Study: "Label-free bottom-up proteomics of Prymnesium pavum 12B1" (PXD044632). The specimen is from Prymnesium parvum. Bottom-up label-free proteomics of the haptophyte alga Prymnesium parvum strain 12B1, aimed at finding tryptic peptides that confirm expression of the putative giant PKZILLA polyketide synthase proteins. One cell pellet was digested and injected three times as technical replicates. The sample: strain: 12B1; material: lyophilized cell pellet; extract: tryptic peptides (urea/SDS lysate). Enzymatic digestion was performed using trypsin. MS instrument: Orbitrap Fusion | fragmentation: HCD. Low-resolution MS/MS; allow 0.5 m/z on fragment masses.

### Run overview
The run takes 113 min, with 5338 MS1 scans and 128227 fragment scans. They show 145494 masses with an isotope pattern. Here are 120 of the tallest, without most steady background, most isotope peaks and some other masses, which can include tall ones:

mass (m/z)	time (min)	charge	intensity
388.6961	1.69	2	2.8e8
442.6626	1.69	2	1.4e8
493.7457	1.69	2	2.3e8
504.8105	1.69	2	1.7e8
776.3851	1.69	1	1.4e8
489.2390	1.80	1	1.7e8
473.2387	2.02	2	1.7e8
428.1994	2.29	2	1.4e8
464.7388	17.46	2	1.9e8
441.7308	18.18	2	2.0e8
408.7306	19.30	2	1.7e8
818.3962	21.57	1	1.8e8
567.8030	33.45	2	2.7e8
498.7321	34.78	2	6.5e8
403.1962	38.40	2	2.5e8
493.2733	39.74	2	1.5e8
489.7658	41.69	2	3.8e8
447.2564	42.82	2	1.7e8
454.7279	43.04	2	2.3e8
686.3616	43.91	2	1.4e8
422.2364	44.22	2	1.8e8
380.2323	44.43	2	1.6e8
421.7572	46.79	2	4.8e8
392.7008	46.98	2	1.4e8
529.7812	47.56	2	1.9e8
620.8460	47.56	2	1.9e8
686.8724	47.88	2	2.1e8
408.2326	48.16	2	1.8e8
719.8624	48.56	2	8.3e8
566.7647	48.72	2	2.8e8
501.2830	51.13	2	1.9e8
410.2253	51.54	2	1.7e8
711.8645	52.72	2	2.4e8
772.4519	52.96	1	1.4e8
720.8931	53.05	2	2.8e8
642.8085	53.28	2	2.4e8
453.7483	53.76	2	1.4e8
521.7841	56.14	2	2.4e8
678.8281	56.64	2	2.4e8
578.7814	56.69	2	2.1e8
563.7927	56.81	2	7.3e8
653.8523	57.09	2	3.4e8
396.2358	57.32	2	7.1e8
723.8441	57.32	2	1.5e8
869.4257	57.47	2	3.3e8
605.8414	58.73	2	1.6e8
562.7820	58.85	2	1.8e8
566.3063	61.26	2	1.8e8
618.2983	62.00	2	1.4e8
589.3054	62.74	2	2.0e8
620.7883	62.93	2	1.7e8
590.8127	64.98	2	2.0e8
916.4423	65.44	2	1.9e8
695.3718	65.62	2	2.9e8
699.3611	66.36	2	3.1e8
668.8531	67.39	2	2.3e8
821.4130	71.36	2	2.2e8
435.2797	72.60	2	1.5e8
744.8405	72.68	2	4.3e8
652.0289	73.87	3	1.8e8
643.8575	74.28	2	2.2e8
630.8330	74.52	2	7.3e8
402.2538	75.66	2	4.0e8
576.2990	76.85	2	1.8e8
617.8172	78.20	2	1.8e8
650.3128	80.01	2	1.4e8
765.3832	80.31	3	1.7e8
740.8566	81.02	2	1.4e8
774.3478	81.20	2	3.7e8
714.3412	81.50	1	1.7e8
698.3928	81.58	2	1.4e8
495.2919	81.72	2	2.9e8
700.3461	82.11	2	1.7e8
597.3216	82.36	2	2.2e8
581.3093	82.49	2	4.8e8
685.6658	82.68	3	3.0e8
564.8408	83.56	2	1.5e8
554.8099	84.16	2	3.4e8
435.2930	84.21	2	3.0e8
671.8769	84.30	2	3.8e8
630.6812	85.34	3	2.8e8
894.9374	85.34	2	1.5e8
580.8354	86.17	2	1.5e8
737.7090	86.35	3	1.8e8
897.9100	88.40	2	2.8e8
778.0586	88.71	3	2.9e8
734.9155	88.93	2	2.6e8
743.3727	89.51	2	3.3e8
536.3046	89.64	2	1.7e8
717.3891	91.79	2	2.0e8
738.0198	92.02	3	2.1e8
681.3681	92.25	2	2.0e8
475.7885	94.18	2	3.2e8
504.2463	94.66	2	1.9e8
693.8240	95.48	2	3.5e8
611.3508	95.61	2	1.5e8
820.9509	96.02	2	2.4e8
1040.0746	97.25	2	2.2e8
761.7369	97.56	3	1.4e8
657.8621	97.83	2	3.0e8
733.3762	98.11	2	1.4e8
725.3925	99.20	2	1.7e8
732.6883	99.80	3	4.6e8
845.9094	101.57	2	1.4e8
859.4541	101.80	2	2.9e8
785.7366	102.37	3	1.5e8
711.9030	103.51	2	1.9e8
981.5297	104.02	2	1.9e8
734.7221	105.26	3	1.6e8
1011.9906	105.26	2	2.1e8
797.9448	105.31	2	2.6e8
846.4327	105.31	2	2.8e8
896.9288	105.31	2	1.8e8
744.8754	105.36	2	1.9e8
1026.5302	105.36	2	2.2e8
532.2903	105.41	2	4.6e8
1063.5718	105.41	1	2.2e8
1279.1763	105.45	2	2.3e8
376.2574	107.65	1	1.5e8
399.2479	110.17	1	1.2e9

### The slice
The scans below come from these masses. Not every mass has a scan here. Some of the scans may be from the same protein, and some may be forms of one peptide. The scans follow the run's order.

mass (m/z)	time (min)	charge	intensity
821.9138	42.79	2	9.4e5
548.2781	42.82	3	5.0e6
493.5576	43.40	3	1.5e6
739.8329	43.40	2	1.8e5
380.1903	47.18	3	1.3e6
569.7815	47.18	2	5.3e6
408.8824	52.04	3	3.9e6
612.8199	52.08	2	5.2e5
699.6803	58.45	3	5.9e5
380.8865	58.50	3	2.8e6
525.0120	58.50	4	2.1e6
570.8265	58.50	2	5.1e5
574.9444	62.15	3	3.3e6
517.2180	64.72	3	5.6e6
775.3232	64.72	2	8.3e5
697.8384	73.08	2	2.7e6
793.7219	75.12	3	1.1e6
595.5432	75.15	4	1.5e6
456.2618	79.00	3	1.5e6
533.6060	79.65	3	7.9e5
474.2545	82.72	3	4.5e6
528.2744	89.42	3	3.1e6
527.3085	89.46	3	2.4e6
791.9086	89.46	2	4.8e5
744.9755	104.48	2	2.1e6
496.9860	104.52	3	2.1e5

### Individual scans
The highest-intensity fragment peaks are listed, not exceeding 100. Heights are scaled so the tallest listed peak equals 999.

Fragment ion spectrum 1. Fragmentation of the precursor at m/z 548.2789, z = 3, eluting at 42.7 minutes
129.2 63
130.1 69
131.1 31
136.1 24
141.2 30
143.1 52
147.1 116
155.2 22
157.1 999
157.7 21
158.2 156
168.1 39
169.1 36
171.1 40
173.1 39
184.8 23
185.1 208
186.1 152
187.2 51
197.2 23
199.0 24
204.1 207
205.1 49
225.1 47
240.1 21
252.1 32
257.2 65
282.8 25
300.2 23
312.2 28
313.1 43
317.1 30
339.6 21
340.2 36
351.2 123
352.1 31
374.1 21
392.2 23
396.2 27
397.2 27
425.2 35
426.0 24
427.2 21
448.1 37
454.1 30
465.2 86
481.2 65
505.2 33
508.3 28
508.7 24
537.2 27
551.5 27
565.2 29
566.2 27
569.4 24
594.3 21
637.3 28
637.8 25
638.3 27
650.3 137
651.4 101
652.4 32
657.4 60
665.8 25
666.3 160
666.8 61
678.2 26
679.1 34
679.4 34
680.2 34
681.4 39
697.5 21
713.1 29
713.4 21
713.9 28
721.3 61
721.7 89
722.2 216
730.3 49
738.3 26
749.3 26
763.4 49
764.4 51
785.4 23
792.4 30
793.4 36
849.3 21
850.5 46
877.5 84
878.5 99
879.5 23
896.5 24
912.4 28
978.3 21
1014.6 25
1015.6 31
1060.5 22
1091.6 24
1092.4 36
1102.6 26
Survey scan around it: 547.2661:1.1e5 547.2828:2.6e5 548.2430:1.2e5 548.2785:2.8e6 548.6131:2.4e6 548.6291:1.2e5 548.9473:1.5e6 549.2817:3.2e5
Interpretation: AIQGATSHNLGQNFGK
Certainty: secure, 99%
Protein: proline--tRNA ligase (AB1Y20_000648, A0AB34K5F4)
Peaks accounted for: 147.1 is y1; 157.1 is a2; 185.1 is b2; 204.1 is y2; 313.1 is b3; 351.2 is y3; 465.2 is y4; 650.3 is y6; 666.3 is y13^2; 763.4 is y7; 877.5 is y8; 1014.6 is y9

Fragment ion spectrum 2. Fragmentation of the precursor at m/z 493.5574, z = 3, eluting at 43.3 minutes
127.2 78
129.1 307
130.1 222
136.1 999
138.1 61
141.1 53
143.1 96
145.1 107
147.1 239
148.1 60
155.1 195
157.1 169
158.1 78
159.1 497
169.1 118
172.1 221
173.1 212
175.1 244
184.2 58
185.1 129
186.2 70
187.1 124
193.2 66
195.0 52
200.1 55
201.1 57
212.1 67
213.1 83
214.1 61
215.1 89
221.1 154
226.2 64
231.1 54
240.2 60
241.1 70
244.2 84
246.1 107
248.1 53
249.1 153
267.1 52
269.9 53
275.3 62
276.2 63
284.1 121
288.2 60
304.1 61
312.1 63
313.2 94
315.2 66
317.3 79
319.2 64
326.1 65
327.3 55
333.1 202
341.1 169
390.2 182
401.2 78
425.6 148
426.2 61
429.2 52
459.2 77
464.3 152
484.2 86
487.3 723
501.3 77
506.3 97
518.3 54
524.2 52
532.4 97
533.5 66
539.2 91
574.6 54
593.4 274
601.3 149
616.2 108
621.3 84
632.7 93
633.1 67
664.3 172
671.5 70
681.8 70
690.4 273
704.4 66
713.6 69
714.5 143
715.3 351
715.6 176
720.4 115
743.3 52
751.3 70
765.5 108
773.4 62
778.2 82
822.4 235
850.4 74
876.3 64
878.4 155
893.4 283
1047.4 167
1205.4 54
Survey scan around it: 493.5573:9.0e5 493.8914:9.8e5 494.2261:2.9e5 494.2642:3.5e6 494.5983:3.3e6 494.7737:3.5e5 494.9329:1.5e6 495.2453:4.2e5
Interpretation: VDDRDNYNPGWK
Certainty: secure, 99%
Protein: proline--tRNA ligase (AB1Y20_000648, A0AB34K5F4)
Peaks accounted for: 129.1 is y1-18; 136.1 is imm. Y; 147.1 is y1; 159.1 is imm. W; 187.1 is a2; 215.1 is b2; 312.1 is b3-18; 315.2 is y2-18; 333.1 is y2; 390.2 is y3; 487.3 is y4; 601.3 is y5 or b5; 632.7 is y10^2; 690.4 is y11^2; 715.3 is b6; 878.4 is b7 or y7

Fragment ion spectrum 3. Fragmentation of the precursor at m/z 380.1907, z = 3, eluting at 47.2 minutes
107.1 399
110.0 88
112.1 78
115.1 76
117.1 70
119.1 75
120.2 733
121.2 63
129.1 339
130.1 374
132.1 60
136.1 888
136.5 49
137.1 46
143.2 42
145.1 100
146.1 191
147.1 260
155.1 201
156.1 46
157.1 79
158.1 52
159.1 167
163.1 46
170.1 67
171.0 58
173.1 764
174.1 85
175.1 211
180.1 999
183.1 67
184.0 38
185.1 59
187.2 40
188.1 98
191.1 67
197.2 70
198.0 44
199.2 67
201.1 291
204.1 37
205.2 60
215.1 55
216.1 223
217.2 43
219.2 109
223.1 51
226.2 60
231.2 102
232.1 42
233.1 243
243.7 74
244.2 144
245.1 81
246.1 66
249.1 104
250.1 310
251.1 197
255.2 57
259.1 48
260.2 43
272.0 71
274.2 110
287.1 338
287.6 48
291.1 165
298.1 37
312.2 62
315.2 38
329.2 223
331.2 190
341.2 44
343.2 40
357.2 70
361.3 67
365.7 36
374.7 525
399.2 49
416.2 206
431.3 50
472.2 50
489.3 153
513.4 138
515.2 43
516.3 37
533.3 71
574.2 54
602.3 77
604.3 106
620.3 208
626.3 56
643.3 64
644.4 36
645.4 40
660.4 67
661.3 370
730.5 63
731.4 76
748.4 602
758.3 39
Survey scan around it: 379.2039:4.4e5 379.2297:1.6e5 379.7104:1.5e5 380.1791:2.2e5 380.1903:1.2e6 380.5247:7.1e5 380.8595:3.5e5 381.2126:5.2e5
Interpretation: NYLSGDRWK
Certainty: secure, 99%
Protein: GST N-terminal domain-containing protein (AB1Y20_001968, A0AB34J7R3)
Peaks accounted for: 129.1 is y1-18; 136.1 is imm. Y; 147.1 is y1; 159.1 is imm. W; 250.1 is a2; 331.2 is y5^2; 374.7 is y6^2; 489.3 is y3; 604.3 is y4; 661.3 is y5; 748.4 is y6

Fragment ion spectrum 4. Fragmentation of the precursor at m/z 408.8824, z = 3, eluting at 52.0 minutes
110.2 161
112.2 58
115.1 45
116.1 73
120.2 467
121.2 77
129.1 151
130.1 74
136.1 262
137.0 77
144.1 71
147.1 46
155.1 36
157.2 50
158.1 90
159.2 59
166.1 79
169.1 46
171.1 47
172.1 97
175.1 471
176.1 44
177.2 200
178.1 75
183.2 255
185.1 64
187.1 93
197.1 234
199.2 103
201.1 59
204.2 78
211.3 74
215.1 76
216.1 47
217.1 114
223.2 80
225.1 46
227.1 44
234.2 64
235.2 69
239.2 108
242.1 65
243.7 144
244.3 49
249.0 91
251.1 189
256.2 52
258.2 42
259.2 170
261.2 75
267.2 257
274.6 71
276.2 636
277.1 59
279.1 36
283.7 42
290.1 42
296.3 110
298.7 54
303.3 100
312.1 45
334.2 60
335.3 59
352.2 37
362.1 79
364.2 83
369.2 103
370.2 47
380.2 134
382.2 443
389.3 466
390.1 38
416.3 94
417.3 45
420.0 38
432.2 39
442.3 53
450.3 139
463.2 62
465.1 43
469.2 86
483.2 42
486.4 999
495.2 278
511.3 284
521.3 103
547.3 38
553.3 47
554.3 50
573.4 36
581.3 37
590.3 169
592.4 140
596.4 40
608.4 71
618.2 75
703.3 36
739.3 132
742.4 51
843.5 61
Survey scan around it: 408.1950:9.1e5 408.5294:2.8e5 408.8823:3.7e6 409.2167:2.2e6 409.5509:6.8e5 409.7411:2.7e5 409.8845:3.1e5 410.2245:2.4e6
Interpretation: MIHEIDPITR
Certainty: secure, 99%
Protein: Assimilatory sulfite reductase (ferredoxin) (AB1Y20_008650, A0AB34IV53)
Peaks accounted for: 110.2 is imm. H; 175.1 is y1; 217.1 is a2; 227.1 is b2-18; 243.7 is y4^2; 258.2 is y2-18; 259.2 is y2-17; 276.2 is y2; 364.2 is b3-18; 382.2 is b3; 389.3 is y3; 469.2 is y4-17; 486.4 is y4; 511.3 is b4; 547.3 is y9^2; 739.3 is b6; 843.5 is y7

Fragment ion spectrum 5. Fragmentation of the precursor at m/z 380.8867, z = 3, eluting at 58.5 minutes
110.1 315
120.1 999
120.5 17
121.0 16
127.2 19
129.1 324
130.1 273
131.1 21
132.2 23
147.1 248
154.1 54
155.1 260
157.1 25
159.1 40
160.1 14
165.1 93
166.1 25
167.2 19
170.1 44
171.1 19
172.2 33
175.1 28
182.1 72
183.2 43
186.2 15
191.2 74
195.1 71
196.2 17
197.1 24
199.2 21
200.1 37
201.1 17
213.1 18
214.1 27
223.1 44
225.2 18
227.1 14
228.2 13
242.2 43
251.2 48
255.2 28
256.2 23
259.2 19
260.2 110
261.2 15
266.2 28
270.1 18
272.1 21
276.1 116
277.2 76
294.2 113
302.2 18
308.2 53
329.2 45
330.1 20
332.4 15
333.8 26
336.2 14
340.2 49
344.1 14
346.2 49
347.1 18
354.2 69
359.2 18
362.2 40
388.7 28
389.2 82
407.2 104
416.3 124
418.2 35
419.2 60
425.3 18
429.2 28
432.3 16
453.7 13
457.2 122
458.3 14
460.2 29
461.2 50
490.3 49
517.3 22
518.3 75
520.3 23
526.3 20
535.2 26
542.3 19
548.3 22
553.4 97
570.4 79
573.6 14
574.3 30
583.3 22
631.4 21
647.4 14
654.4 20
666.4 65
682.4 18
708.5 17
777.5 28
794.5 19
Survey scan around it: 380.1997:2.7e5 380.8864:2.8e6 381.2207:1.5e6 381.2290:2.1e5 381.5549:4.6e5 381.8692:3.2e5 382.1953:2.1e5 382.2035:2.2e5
Interpretation: QAFQLHGVLK
Certainty: secure, 99%
Protein: Assimilatory sulfite reductase (ferredoxin) (AB1Y20_008650, A0AB34IV53)
Peaks accounted for: 110.1 is imm. H; 120.1 is imm. F; 129.1 is y1-18; 147.1 is y1; 172.2 is a2; 182.1 is b2-18; 200.1 is b2; 242.2 is y2-18; 260.2 is y2; 329.2 is b3-18; 333.8 is y6^2; 416.3 is y4; 457.2 is b4-18; 458.3 is b4-18+i; 553.4 is y5; 666.4 is y6

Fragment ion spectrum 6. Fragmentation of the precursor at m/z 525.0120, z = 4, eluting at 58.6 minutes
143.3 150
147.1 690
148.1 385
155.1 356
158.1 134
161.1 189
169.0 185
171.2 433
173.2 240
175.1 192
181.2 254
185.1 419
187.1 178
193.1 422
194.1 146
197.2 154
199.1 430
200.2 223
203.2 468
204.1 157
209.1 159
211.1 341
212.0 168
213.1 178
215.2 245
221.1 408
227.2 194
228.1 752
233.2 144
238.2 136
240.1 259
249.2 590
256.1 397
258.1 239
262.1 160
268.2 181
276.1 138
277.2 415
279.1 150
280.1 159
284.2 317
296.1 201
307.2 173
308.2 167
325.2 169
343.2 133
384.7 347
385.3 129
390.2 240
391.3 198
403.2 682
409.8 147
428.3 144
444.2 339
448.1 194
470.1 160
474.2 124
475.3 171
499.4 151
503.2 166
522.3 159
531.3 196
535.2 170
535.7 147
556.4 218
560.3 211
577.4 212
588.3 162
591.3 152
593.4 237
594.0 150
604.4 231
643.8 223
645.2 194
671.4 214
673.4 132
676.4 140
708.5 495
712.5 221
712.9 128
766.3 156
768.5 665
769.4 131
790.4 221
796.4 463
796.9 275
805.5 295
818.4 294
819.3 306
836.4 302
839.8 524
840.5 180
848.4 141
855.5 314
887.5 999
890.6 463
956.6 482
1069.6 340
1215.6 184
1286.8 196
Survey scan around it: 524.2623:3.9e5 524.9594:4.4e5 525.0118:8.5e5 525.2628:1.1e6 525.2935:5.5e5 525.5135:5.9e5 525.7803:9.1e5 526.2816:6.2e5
Interpretation: YGPTSPAHAAEKPWTNLEK
Certainty: secure, 99%
Protein: Assimilatory sulfite reductase (ferredoxin) (AB1Y20_008650, A0AB34IV53)
Peaks accounted for: 147.1 is y1; 193.1 is a2; 221.1 is b2; 258.1 is y2-18; 276.1 is y2; 444.2 is y7^2; 503.2 is y4; 604.4 is y5; 643.8 is y11^2; 712.5 is y12^2; 790.4 is y6; 796.4 is y14^2; 839.8 is y15^2; 887.5 is y7; 890.6 is y16^2; 1215.6 is y10; 1286.8 is y11

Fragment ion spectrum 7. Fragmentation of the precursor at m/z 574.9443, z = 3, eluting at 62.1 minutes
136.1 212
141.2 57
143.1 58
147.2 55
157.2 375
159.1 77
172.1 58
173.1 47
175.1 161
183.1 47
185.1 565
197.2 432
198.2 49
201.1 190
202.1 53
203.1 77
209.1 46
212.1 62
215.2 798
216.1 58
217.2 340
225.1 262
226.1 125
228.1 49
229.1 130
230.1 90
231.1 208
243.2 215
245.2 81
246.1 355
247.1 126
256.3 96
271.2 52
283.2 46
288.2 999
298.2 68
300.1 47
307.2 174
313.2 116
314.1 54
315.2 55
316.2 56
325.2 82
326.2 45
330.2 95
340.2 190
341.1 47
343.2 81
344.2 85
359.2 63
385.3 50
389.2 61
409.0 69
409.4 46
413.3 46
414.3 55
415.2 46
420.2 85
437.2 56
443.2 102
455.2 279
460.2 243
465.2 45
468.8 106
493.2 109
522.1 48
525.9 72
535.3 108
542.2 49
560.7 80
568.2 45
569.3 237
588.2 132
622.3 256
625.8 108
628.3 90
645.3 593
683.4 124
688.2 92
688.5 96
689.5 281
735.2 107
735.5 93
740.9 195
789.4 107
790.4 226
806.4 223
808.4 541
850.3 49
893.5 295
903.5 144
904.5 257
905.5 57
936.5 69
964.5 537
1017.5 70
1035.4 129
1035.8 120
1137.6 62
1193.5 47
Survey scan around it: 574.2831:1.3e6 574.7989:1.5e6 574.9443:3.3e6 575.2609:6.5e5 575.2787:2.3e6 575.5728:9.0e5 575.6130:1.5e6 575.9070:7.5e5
Interpretation: ELDDLSNKYGQGDLR
Certainty: secure, 99%
Protein: Assimilatory sulfite reductase (ferredoxin) (AB1Y20_008650, A0AB34IV53)
Peaks accounted for: 136.1 is imm. Y; 157.2 is y1-18; 175.1 is y1; 215.2 is a2; 225.1 is b2-18; 243.2 is b2; 271.2 is y2-17; 288.2 is y2; 330.2 is a3; 340.2 is b3-18; 443.2 is y4-17; 455.2 is b4-18; 460.2 is y4; 468.8 is y8^2; 525.9 is y9^2; 588.2 is y5; 625.8 is y11^2; 628.3 is y6-17; 645.3 is y6; 683.4 is y12^2; 740.9 is y13^2; 790.4 is y7-18; 808.4 is y7; 936.5 is y8; 1137.6 is y10

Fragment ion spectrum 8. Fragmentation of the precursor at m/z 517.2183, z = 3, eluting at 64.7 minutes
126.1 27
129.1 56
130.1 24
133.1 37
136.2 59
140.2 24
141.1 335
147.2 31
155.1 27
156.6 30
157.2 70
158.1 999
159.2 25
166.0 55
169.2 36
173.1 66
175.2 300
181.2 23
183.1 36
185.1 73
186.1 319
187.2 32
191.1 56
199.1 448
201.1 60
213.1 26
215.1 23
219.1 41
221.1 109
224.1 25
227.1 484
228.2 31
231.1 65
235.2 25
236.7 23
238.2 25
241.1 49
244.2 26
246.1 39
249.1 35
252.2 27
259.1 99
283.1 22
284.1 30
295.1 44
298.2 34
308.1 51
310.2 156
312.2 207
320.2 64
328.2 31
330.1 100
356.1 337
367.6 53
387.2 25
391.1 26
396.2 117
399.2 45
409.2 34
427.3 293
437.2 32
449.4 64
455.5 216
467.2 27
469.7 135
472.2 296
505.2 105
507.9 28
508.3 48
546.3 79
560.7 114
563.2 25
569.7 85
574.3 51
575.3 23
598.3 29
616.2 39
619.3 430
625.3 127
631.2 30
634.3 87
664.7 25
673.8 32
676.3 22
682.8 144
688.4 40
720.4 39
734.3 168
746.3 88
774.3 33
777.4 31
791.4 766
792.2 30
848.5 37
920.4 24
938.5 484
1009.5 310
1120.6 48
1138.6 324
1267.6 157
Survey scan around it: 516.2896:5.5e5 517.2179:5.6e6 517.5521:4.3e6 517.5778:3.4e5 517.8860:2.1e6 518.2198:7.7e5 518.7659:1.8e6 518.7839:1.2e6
Interpretation: NAPEEAFGDFC[Carbamidomethyl]HR
Certainty: secure, 99%
Protein: Assimilatory sulfite reductase (ferredoxin) (AB1Y20_008650, A0AB34IV53)
Peaks accounted for: 158.1 is a2; 175.2 is y1; 186.1 is b2; 310.2 is y4^2; 312.2 is y2; 396.2 is y6^2; 469.7 is y7^2; 472.2 is y3; 505.2 is y8^2; 560.7 is y9-18^2; 569.7 is y9^2; 619.3 is y4; 625.3 is y10-18^2; 634.3 is y10^2; 682.8 is y11^2; 688.4 is b12^2; 734.3 is y5; 791.4 is y6; 792.2 is y6+i; 920.4 is y7-18; 938.5 is y7; 1009.5 is y8; 1138.6 is y9; 1267.6 is y10

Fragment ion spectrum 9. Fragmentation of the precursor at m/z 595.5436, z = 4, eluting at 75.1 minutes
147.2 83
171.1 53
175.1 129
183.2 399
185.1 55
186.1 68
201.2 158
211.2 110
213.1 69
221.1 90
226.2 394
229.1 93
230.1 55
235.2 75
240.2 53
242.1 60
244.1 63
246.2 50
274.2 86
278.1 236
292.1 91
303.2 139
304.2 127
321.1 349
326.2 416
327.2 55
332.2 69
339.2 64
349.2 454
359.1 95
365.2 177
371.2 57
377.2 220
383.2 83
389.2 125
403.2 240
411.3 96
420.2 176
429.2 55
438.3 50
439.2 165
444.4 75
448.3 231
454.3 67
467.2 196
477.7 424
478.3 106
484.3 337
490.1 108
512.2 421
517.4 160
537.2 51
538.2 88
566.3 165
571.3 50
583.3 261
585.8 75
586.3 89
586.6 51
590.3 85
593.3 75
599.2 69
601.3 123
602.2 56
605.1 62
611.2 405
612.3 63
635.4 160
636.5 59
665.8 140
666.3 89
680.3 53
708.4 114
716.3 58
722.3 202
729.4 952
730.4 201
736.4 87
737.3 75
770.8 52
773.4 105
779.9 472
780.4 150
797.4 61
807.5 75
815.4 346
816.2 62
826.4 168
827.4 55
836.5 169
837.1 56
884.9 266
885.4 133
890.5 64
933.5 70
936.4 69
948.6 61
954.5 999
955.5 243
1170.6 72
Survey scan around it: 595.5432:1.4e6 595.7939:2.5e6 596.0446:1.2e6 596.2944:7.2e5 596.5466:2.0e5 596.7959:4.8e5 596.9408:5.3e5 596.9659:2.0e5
Interpretation: YGGAYVPIDLC[Carbamidomethyl]TDPKPDVDRK
Certainty: secure, 99%
Protein: Ubiquinol-cytochrome C reductase hinge domain-containing protein (AB1Y20_020335, A0AB34JTB6)
Peaks accounted for: 147.2 is y1; 221.1 is b2; 278.1 is b3; 303.2 is y2; 321.1 is a4; 349.2 is b4; 365.2 is y6^2; 429.2 is y7^2; 477.7 is y8^2; 512.2 is b5; 517.4 is y4; 586.3 is y10^2; 593.3 is b6-18; 611.2 is b6; 612.3 is b6+i; 665.8 is y11^2; 708.4 is b7; 722.3 is y12^2; 729.4 is y6; 730.4 is y6+i; 779.9 is y13^2; 836.5 is y14^2; 884.9 is y15^2; 936.4 is b9; 954.5 is y8; 955.5 is y8+i; 1170.6 is y10

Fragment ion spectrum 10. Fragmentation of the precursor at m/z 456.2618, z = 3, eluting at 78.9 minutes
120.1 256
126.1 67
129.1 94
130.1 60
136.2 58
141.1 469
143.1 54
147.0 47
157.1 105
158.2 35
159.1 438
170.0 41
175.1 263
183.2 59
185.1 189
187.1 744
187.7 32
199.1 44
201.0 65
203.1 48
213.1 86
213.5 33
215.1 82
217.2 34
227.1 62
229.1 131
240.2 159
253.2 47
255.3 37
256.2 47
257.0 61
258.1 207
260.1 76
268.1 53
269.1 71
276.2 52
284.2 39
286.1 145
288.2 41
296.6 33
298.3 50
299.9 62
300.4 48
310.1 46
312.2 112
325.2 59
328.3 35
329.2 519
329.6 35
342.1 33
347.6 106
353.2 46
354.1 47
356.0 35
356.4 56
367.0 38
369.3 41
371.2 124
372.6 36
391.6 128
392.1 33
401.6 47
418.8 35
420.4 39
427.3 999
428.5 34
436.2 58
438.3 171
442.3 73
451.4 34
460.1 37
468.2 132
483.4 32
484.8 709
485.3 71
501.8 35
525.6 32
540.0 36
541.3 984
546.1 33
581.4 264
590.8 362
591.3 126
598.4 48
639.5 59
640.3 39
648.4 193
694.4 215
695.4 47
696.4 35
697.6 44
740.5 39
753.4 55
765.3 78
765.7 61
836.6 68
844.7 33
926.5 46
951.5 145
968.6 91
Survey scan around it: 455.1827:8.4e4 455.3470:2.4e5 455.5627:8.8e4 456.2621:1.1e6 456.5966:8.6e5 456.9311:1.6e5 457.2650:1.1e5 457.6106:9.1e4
Interpretation: ADVLDAALLRPGR
Certainty: secure, 99%
Protein: AAA+ ATPase domain-containing protein (AB1Y20_020732, A0AB34JW07)
Peaks accounted for: 157.1 is y1-18; 159.1 is a2; 175.1 is y1; 187.1 is b2; 215.1 is y2-17; 258.1 is a3; 286.1 is b3; 312.2 is y3-17; 329.2 is y3; 371.2 is a4; 391.6 is y7^2; 427.3 is y8^2; 468.2 is y4-17; 484.8 is y9^2; 485.3 is y4; 541.3 is y10^2; 581.4 is y5-17; 590.8 is y11^2; 598.4 is y5; 648.4 is y12^2; 694.4 is y6-17; 695.4 is y6-17+i; 951.5 is y9-17; 968.6 is y9

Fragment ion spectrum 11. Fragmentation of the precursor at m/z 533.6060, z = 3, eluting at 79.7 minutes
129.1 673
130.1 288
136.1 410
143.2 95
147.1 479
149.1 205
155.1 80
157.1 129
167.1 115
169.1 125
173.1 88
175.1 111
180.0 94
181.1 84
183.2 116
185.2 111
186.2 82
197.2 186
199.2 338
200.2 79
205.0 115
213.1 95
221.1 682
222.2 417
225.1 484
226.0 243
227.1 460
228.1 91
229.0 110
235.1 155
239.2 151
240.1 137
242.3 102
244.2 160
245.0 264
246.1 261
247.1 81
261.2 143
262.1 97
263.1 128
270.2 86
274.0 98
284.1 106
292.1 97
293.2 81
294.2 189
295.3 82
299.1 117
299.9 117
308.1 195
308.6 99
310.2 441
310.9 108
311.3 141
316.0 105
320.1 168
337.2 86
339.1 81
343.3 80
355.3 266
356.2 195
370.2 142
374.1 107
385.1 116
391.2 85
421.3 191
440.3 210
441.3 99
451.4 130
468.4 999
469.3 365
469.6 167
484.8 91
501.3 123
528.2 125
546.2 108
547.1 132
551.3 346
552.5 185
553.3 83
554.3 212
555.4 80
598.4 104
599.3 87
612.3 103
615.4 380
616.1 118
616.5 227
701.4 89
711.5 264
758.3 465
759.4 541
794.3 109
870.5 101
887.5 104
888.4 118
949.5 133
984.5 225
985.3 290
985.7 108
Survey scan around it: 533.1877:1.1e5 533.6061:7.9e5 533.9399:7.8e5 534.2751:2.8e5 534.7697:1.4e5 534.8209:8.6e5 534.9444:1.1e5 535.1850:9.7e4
Interpretation: KLLLM[Oxidation]PEGFDEYK
Certainty: secure, 99%
Protein: GST N-terminal domain-containing protein (AB1Y20_001968, A0AB34J7R3)
Peaks accounted for: 129.1 is y1-18; 136.1 is imm. Y; 147.1 is y1; 225.1 is b2-17; 242.3 is b2; 292.1 is y2-18; 310.2 is y2; 337.2 is b3-18; 355.3 is b3; 421.3 is b7^2; 468.4 is b4; 469.3 is b4+i; 554.3 is y4; 555.4 is y4+i; 615.4 is b5; 701.4 is y5; 758.3 is y6; 887.5 is y7; 984.5 is y8

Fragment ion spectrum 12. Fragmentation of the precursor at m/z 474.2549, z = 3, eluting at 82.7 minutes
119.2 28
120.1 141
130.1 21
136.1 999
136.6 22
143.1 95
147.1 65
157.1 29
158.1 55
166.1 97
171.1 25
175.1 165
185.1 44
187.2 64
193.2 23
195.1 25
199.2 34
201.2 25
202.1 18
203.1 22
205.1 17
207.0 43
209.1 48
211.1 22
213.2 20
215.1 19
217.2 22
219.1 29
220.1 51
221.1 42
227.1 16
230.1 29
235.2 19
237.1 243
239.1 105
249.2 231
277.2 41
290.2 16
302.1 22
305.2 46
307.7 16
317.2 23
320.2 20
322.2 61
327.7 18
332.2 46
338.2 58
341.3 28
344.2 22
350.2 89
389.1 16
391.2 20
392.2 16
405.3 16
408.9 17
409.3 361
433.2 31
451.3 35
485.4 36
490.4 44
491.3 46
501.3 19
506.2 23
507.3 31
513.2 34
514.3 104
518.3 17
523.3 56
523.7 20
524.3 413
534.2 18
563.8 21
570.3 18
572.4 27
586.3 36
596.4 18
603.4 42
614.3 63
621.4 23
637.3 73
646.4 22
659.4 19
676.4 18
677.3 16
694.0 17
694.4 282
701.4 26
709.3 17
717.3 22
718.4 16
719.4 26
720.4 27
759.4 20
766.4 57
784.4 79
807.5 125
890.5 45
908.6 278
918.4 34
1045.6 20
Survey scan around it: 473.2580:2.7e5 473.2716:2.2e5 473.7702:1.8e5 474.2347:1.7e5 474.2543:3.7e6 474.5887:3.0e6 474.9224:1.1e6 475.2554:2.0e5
Interpretation: YLVHTLGIDSFR
Certainty: secure, 99%
Protein: Assimilatory sulfite reductase (ferredoxin) (AB1Y20_008650, A0AB34IV53)
Peaks accounted for: 120.1 is imm. F; 136.1 is imm. Y; 157.1 is y1-18; 158.1 is y1-17; 175.1 is y1; 249.2 is a2; 277.2 is b2; 305.2 is y2-17; 322.2 is y2; 409.3 is y3; 514.3 is y9-18^2; 523.3 is y9^2; 524.3 is y4; 614.3 is b5; 637.3 is y5; 694.4 is y6; 766.4 is b7-18; 784.4 is b7; 807.5 is y7; 890.5 is y8-18; 908.6 is y8; 1045.6 is y9

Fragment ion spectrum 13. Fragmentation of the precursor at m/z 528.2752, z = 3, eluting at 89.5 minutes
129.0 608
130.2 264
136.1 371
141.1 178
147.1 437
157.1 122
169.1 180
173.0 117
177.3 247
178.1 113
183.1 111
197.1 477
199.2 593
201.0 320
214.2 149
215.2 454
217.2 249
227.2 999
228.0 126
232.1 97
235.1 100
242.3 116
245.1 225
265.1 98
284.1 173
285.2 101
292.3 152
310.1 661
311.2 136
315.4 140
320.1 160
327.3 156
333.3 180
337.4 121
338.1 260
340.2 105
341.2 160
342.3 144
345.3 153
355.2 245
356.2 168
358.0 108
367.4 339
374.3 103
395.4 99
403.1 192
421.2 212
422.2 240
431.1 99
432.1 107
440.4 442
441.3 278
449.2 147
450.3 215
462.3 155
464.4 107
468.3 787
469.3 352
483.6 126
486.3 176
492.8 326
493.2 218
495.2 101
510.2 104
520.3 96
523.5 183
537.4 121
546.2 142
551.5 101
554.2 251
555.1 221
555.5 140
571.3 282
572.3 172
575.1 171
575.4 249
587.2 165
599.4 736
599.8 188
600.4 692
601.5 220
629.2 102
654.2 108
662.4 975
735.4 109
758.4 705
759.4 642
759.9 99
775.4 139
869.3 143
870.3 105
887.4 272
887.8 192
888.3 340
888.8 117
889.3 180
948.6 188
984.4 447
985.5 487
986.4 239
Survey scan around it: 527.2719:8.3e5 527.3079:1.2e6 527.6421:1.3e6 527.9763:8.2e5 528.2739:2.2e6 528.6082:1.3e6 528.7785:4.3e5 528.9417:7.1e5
Compared with scan 11, this peptide measures about 15.99 Da lighter. Shared peaks include that scan's b3, b4, y1, y2, y4, y6, y7 and y8. Shifted by that mass: that scan's b5 to 599.4.
Interpretation: KLLLMPEGFDEYK
Certainty: secure, 99%
Protein: GST N-terminal domain-containing protein (AB1Y20_001968, A0AB34J7R3)
Peaks accounted for: 129.0 is y1-18; 136.1 is imm. Y; 147.1 is y1; 310.1 is y2; 327.3 is a3; 355.2 is b3; 421.2 is y3-18; 422.2 is y3-17; 450.3 is b4-18; 468.3 is b4; 492.8 is y8^2; 554.2 is y4; 599.4 is b5; 758.4 is y6; 887.4 is y7; 984.4 is y8

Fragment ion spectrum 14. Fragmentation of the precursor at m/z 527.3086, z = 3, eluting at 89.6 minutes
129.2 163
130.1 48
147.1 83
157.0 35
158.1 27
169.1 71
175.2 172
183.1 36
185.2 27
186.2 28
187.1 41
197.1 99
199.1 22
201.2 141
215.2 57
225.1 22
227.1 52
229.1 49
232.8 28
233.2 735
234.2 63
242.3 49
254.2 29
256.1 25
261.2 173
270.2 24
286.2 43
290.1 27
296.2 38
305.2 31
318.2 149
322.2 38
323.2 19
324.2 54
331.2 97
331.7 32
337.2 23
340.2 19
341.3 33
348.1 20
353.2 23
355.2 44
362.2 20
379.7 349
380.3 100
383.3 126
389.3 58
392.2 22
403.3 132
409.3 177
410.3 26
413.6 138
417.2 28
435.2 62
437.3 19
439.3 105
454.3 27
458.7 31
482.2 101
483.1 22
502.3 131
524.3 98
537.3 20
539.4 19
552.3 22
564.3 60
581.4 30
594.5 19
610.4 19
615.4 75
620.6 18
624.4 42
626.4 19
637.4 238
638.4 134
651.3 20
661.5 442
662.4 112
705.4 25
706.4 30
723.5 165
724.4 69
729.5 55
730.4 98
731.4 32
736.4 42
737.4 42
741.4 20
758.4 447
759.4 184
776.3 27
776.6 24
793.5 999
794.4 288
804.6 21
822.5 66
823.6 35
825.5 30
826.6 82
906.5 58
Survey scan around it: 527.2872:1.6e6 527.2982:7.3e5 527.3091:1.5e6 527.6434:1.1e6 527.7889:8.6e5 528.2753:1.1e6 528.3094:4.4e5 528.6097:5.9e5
Interpretation: LKVPVGEVPPELFR
Certainty: secure, 99%
Protein: Assimilatory sulfite reductase (ferredoxin) (AB1Y20_008650, A0AB34IV53)
Peaks accounted for: 175.2 is y1; 242.3 is b2; 322.2 is y2; 331.2 is y5^2; 341.3 is b3; 379.7 is y6^2; 435.2 is y3; 537.3 is b5; 661.5 is y5; 662.4 is y5+i; 723.5 is b7; 724.4 is b7+i; 758.4 is y6; 759.4 is y6+i; 822.5 is b8; 823.6 is b8+i

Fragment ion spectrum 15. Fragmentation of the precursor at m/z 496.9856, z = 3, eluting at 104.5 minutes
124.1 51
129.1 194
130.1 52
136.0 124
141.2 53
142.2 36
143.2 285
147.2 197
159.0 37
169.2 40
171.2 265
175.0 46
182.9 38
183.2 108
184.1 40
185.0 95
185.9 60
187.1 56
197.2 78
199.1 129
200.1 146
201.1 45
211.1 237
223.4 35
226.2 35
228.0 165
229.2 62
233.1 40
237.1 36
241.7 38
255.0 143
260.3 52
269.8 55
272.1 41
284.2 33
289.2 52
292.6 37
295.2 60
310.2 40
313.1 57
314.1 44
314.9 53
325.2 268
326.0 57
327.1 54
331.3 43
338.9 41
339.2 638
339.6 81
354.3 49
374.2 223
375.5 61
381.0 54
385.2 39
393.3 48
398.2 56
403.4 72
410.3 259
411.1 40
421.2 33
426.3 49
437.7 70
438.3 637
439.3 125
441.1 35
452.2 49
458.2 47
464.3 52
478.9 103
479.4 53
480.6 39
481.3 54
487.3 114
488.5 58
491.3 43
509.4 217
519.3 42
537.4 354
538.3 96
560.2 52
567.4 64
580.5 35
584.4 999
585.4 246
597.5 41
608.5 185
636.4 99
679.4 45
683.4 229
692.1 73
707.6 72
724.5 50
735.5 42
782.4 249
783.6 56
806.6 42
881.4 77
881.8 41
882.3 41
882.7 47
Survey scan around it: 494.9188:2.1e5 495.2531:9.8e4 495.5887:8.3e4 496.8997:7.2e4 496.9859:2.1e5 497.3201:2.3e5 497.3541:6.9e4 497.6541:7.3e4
Interpretation: VAPLQVVVVPINLK
Certainty: secure, 99%
Protein: proline--tRNA ligase (AB1Y20_000648, A0AB34K5F4)
Peaks accounted for: 129.1 is y1-18; 143.2 is a2; 147.2 is y1; 171.2 is b2; 260.3 is y2; 374.2 is y3; 487.3 is y4; 509.4 is b5; 584.4 is y5; 585.4 is y5+i; 608.5 is b6; 683.4 is y6; 707.6 is b7; 806.6 is b8

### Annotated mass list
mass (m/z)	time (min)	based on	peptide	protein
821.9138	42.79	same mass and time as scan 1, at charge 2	AIQGATSHNLGQNFGK	proline--tRNA ligase (A0AB34K5F4)
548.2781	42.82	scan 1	AIQGATSHNLGQNFGK	proline--tRNA ligase (A0AB34K5F4)
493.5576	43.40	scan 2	VDDRDNYNPGWK	proline--tRNA ligase (A0AB34K5F4)
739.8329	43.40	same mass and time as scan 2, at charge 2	VDDRDNYNPGWK	proline--tRNA ligase (A0AB34K5F4)
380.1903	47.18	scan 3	NYLSGDRWK	GST N-terminal domain-containing protein (A0AB34J7R3)
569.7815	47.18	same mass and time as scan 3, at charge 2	NYLSGDRWK	GST N-terminal domain-containing protein (A0AB34J7R3)
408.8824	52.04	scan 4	MIHEIDPITR	Assimilatory sulfite reductase (ferredoxin) (A0AB34IV53)
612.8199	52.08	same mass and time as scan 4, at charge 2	MIHEIDPITR	Assimilatory sulfite reductase (ferredoxin) (A0AB34IV53)
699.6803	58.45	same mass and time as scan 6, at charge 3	YGPTSPAHAAEKPWTNLEK	Assimilatory sulfite reductase (ferredoxin) (A0AB34IV53)
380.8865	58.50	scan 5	QAFQLHGVLK	Assimilatory sulfite reductase (ferredoxin) (A0AB34IV53)
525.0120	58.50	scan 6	YGPTSPAHAAEKPWTNLEK	Assimilatory sulfite reductase (ferredoxin) (A0AB34IV53)
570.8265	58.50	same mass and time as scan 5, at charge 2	QAFQLHGVLK	Assimilatory sulfite reductase (ferredoxin) (A0AB34IV53)
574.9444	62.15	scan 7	ELDDLSNKYGQGDLR	Assimilatory sulfite reductase (ferredoxin) (A0AB34IV53)
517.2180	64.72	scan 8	NAPEEAFGDFC[Carbamidomethyl]HR	Assimilatory sulfite reductase (ferredoxin) (A0AB34IV53)
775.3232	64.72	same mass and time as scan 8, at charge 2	NAPEEAFGDFC[Carbamidomethyl]HR	Assimilatory sulfite reductase (ferredoxin) (A0AB34IV53)
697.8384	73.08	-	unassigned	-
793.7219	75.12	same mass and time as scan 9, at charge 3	YGGAYVPIDLC[Carbamidomethyl]TDPKPDVDRK	Ubiquinol-cytochrome C reductase hinge domain-containing protein (A0AB34JTB6)
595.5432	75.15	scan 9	YGGAYVPIDLC[Carbamidomethyl]TDPKPDVDRK	Ubiquinol-cytochrome C reductase hinge domain-containing protein (A0AB34JTB6)
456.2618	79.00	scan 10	ADVLDAALLRPGR	AAA+ ATPase domain-containing protein (A0AB34JW07)
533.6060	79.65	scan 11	KLLLM[Oxidation]PEGFDEYK	GST N-terminal domain-containing protein (A0AB34J7R3)
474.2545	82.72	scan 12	YLVHTLGIDSFR	Assimilatory sulfite reductase (ferredoxin) (A0AB34IV53)
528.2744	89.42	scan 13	KLLLMPEGFDEYK	GST N-terminal domain-containing protein (A0AB34J7R3)
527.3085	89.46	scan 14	LKVPVGEVPPELFR	Assimilatory sulfite reductase (ferredoxin) (A0AB34IV53)
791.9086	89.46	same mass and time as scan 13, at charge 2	KLLLMPEGFDEYK	GST N-terminal domain-containing protein (A0AB34J7R3)
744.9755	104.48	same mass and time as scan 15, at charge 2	VAPLQVVVVPINLK	proline--tRNA ligase (A0AB34K5F4)
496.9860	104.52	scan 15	VAPLQVVVVPINLK	proline--tRNA ligase (A0AB34K5F4)

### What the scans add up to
- Scans 1, 2 and 15: 3 peptides of proline--tRNA ligase (AB1Y20_000648, A0AB34K5F4). These scans cover residues 429-444, 517-530 and 557-568 of its 731 residues.
- Scans 3, 11 and 13: 2 peptides of GST N-terminal domain-containing protein (AB1Y20_001968, A0AB34J7R3). These scans cover residues 76-88 and 116-124 of its 216 residues.
- Scans 4, 5, 6, 7, 8, 12 and 14: 7 peptides of Assimilatory sulfite reductase (ferredoxin) (AB1Y20_008650, A0AB34IV53). These scans cover residues 61-79, 145-173, 178-187, 400-411, 513-522 and 637-649 of its 720 residues.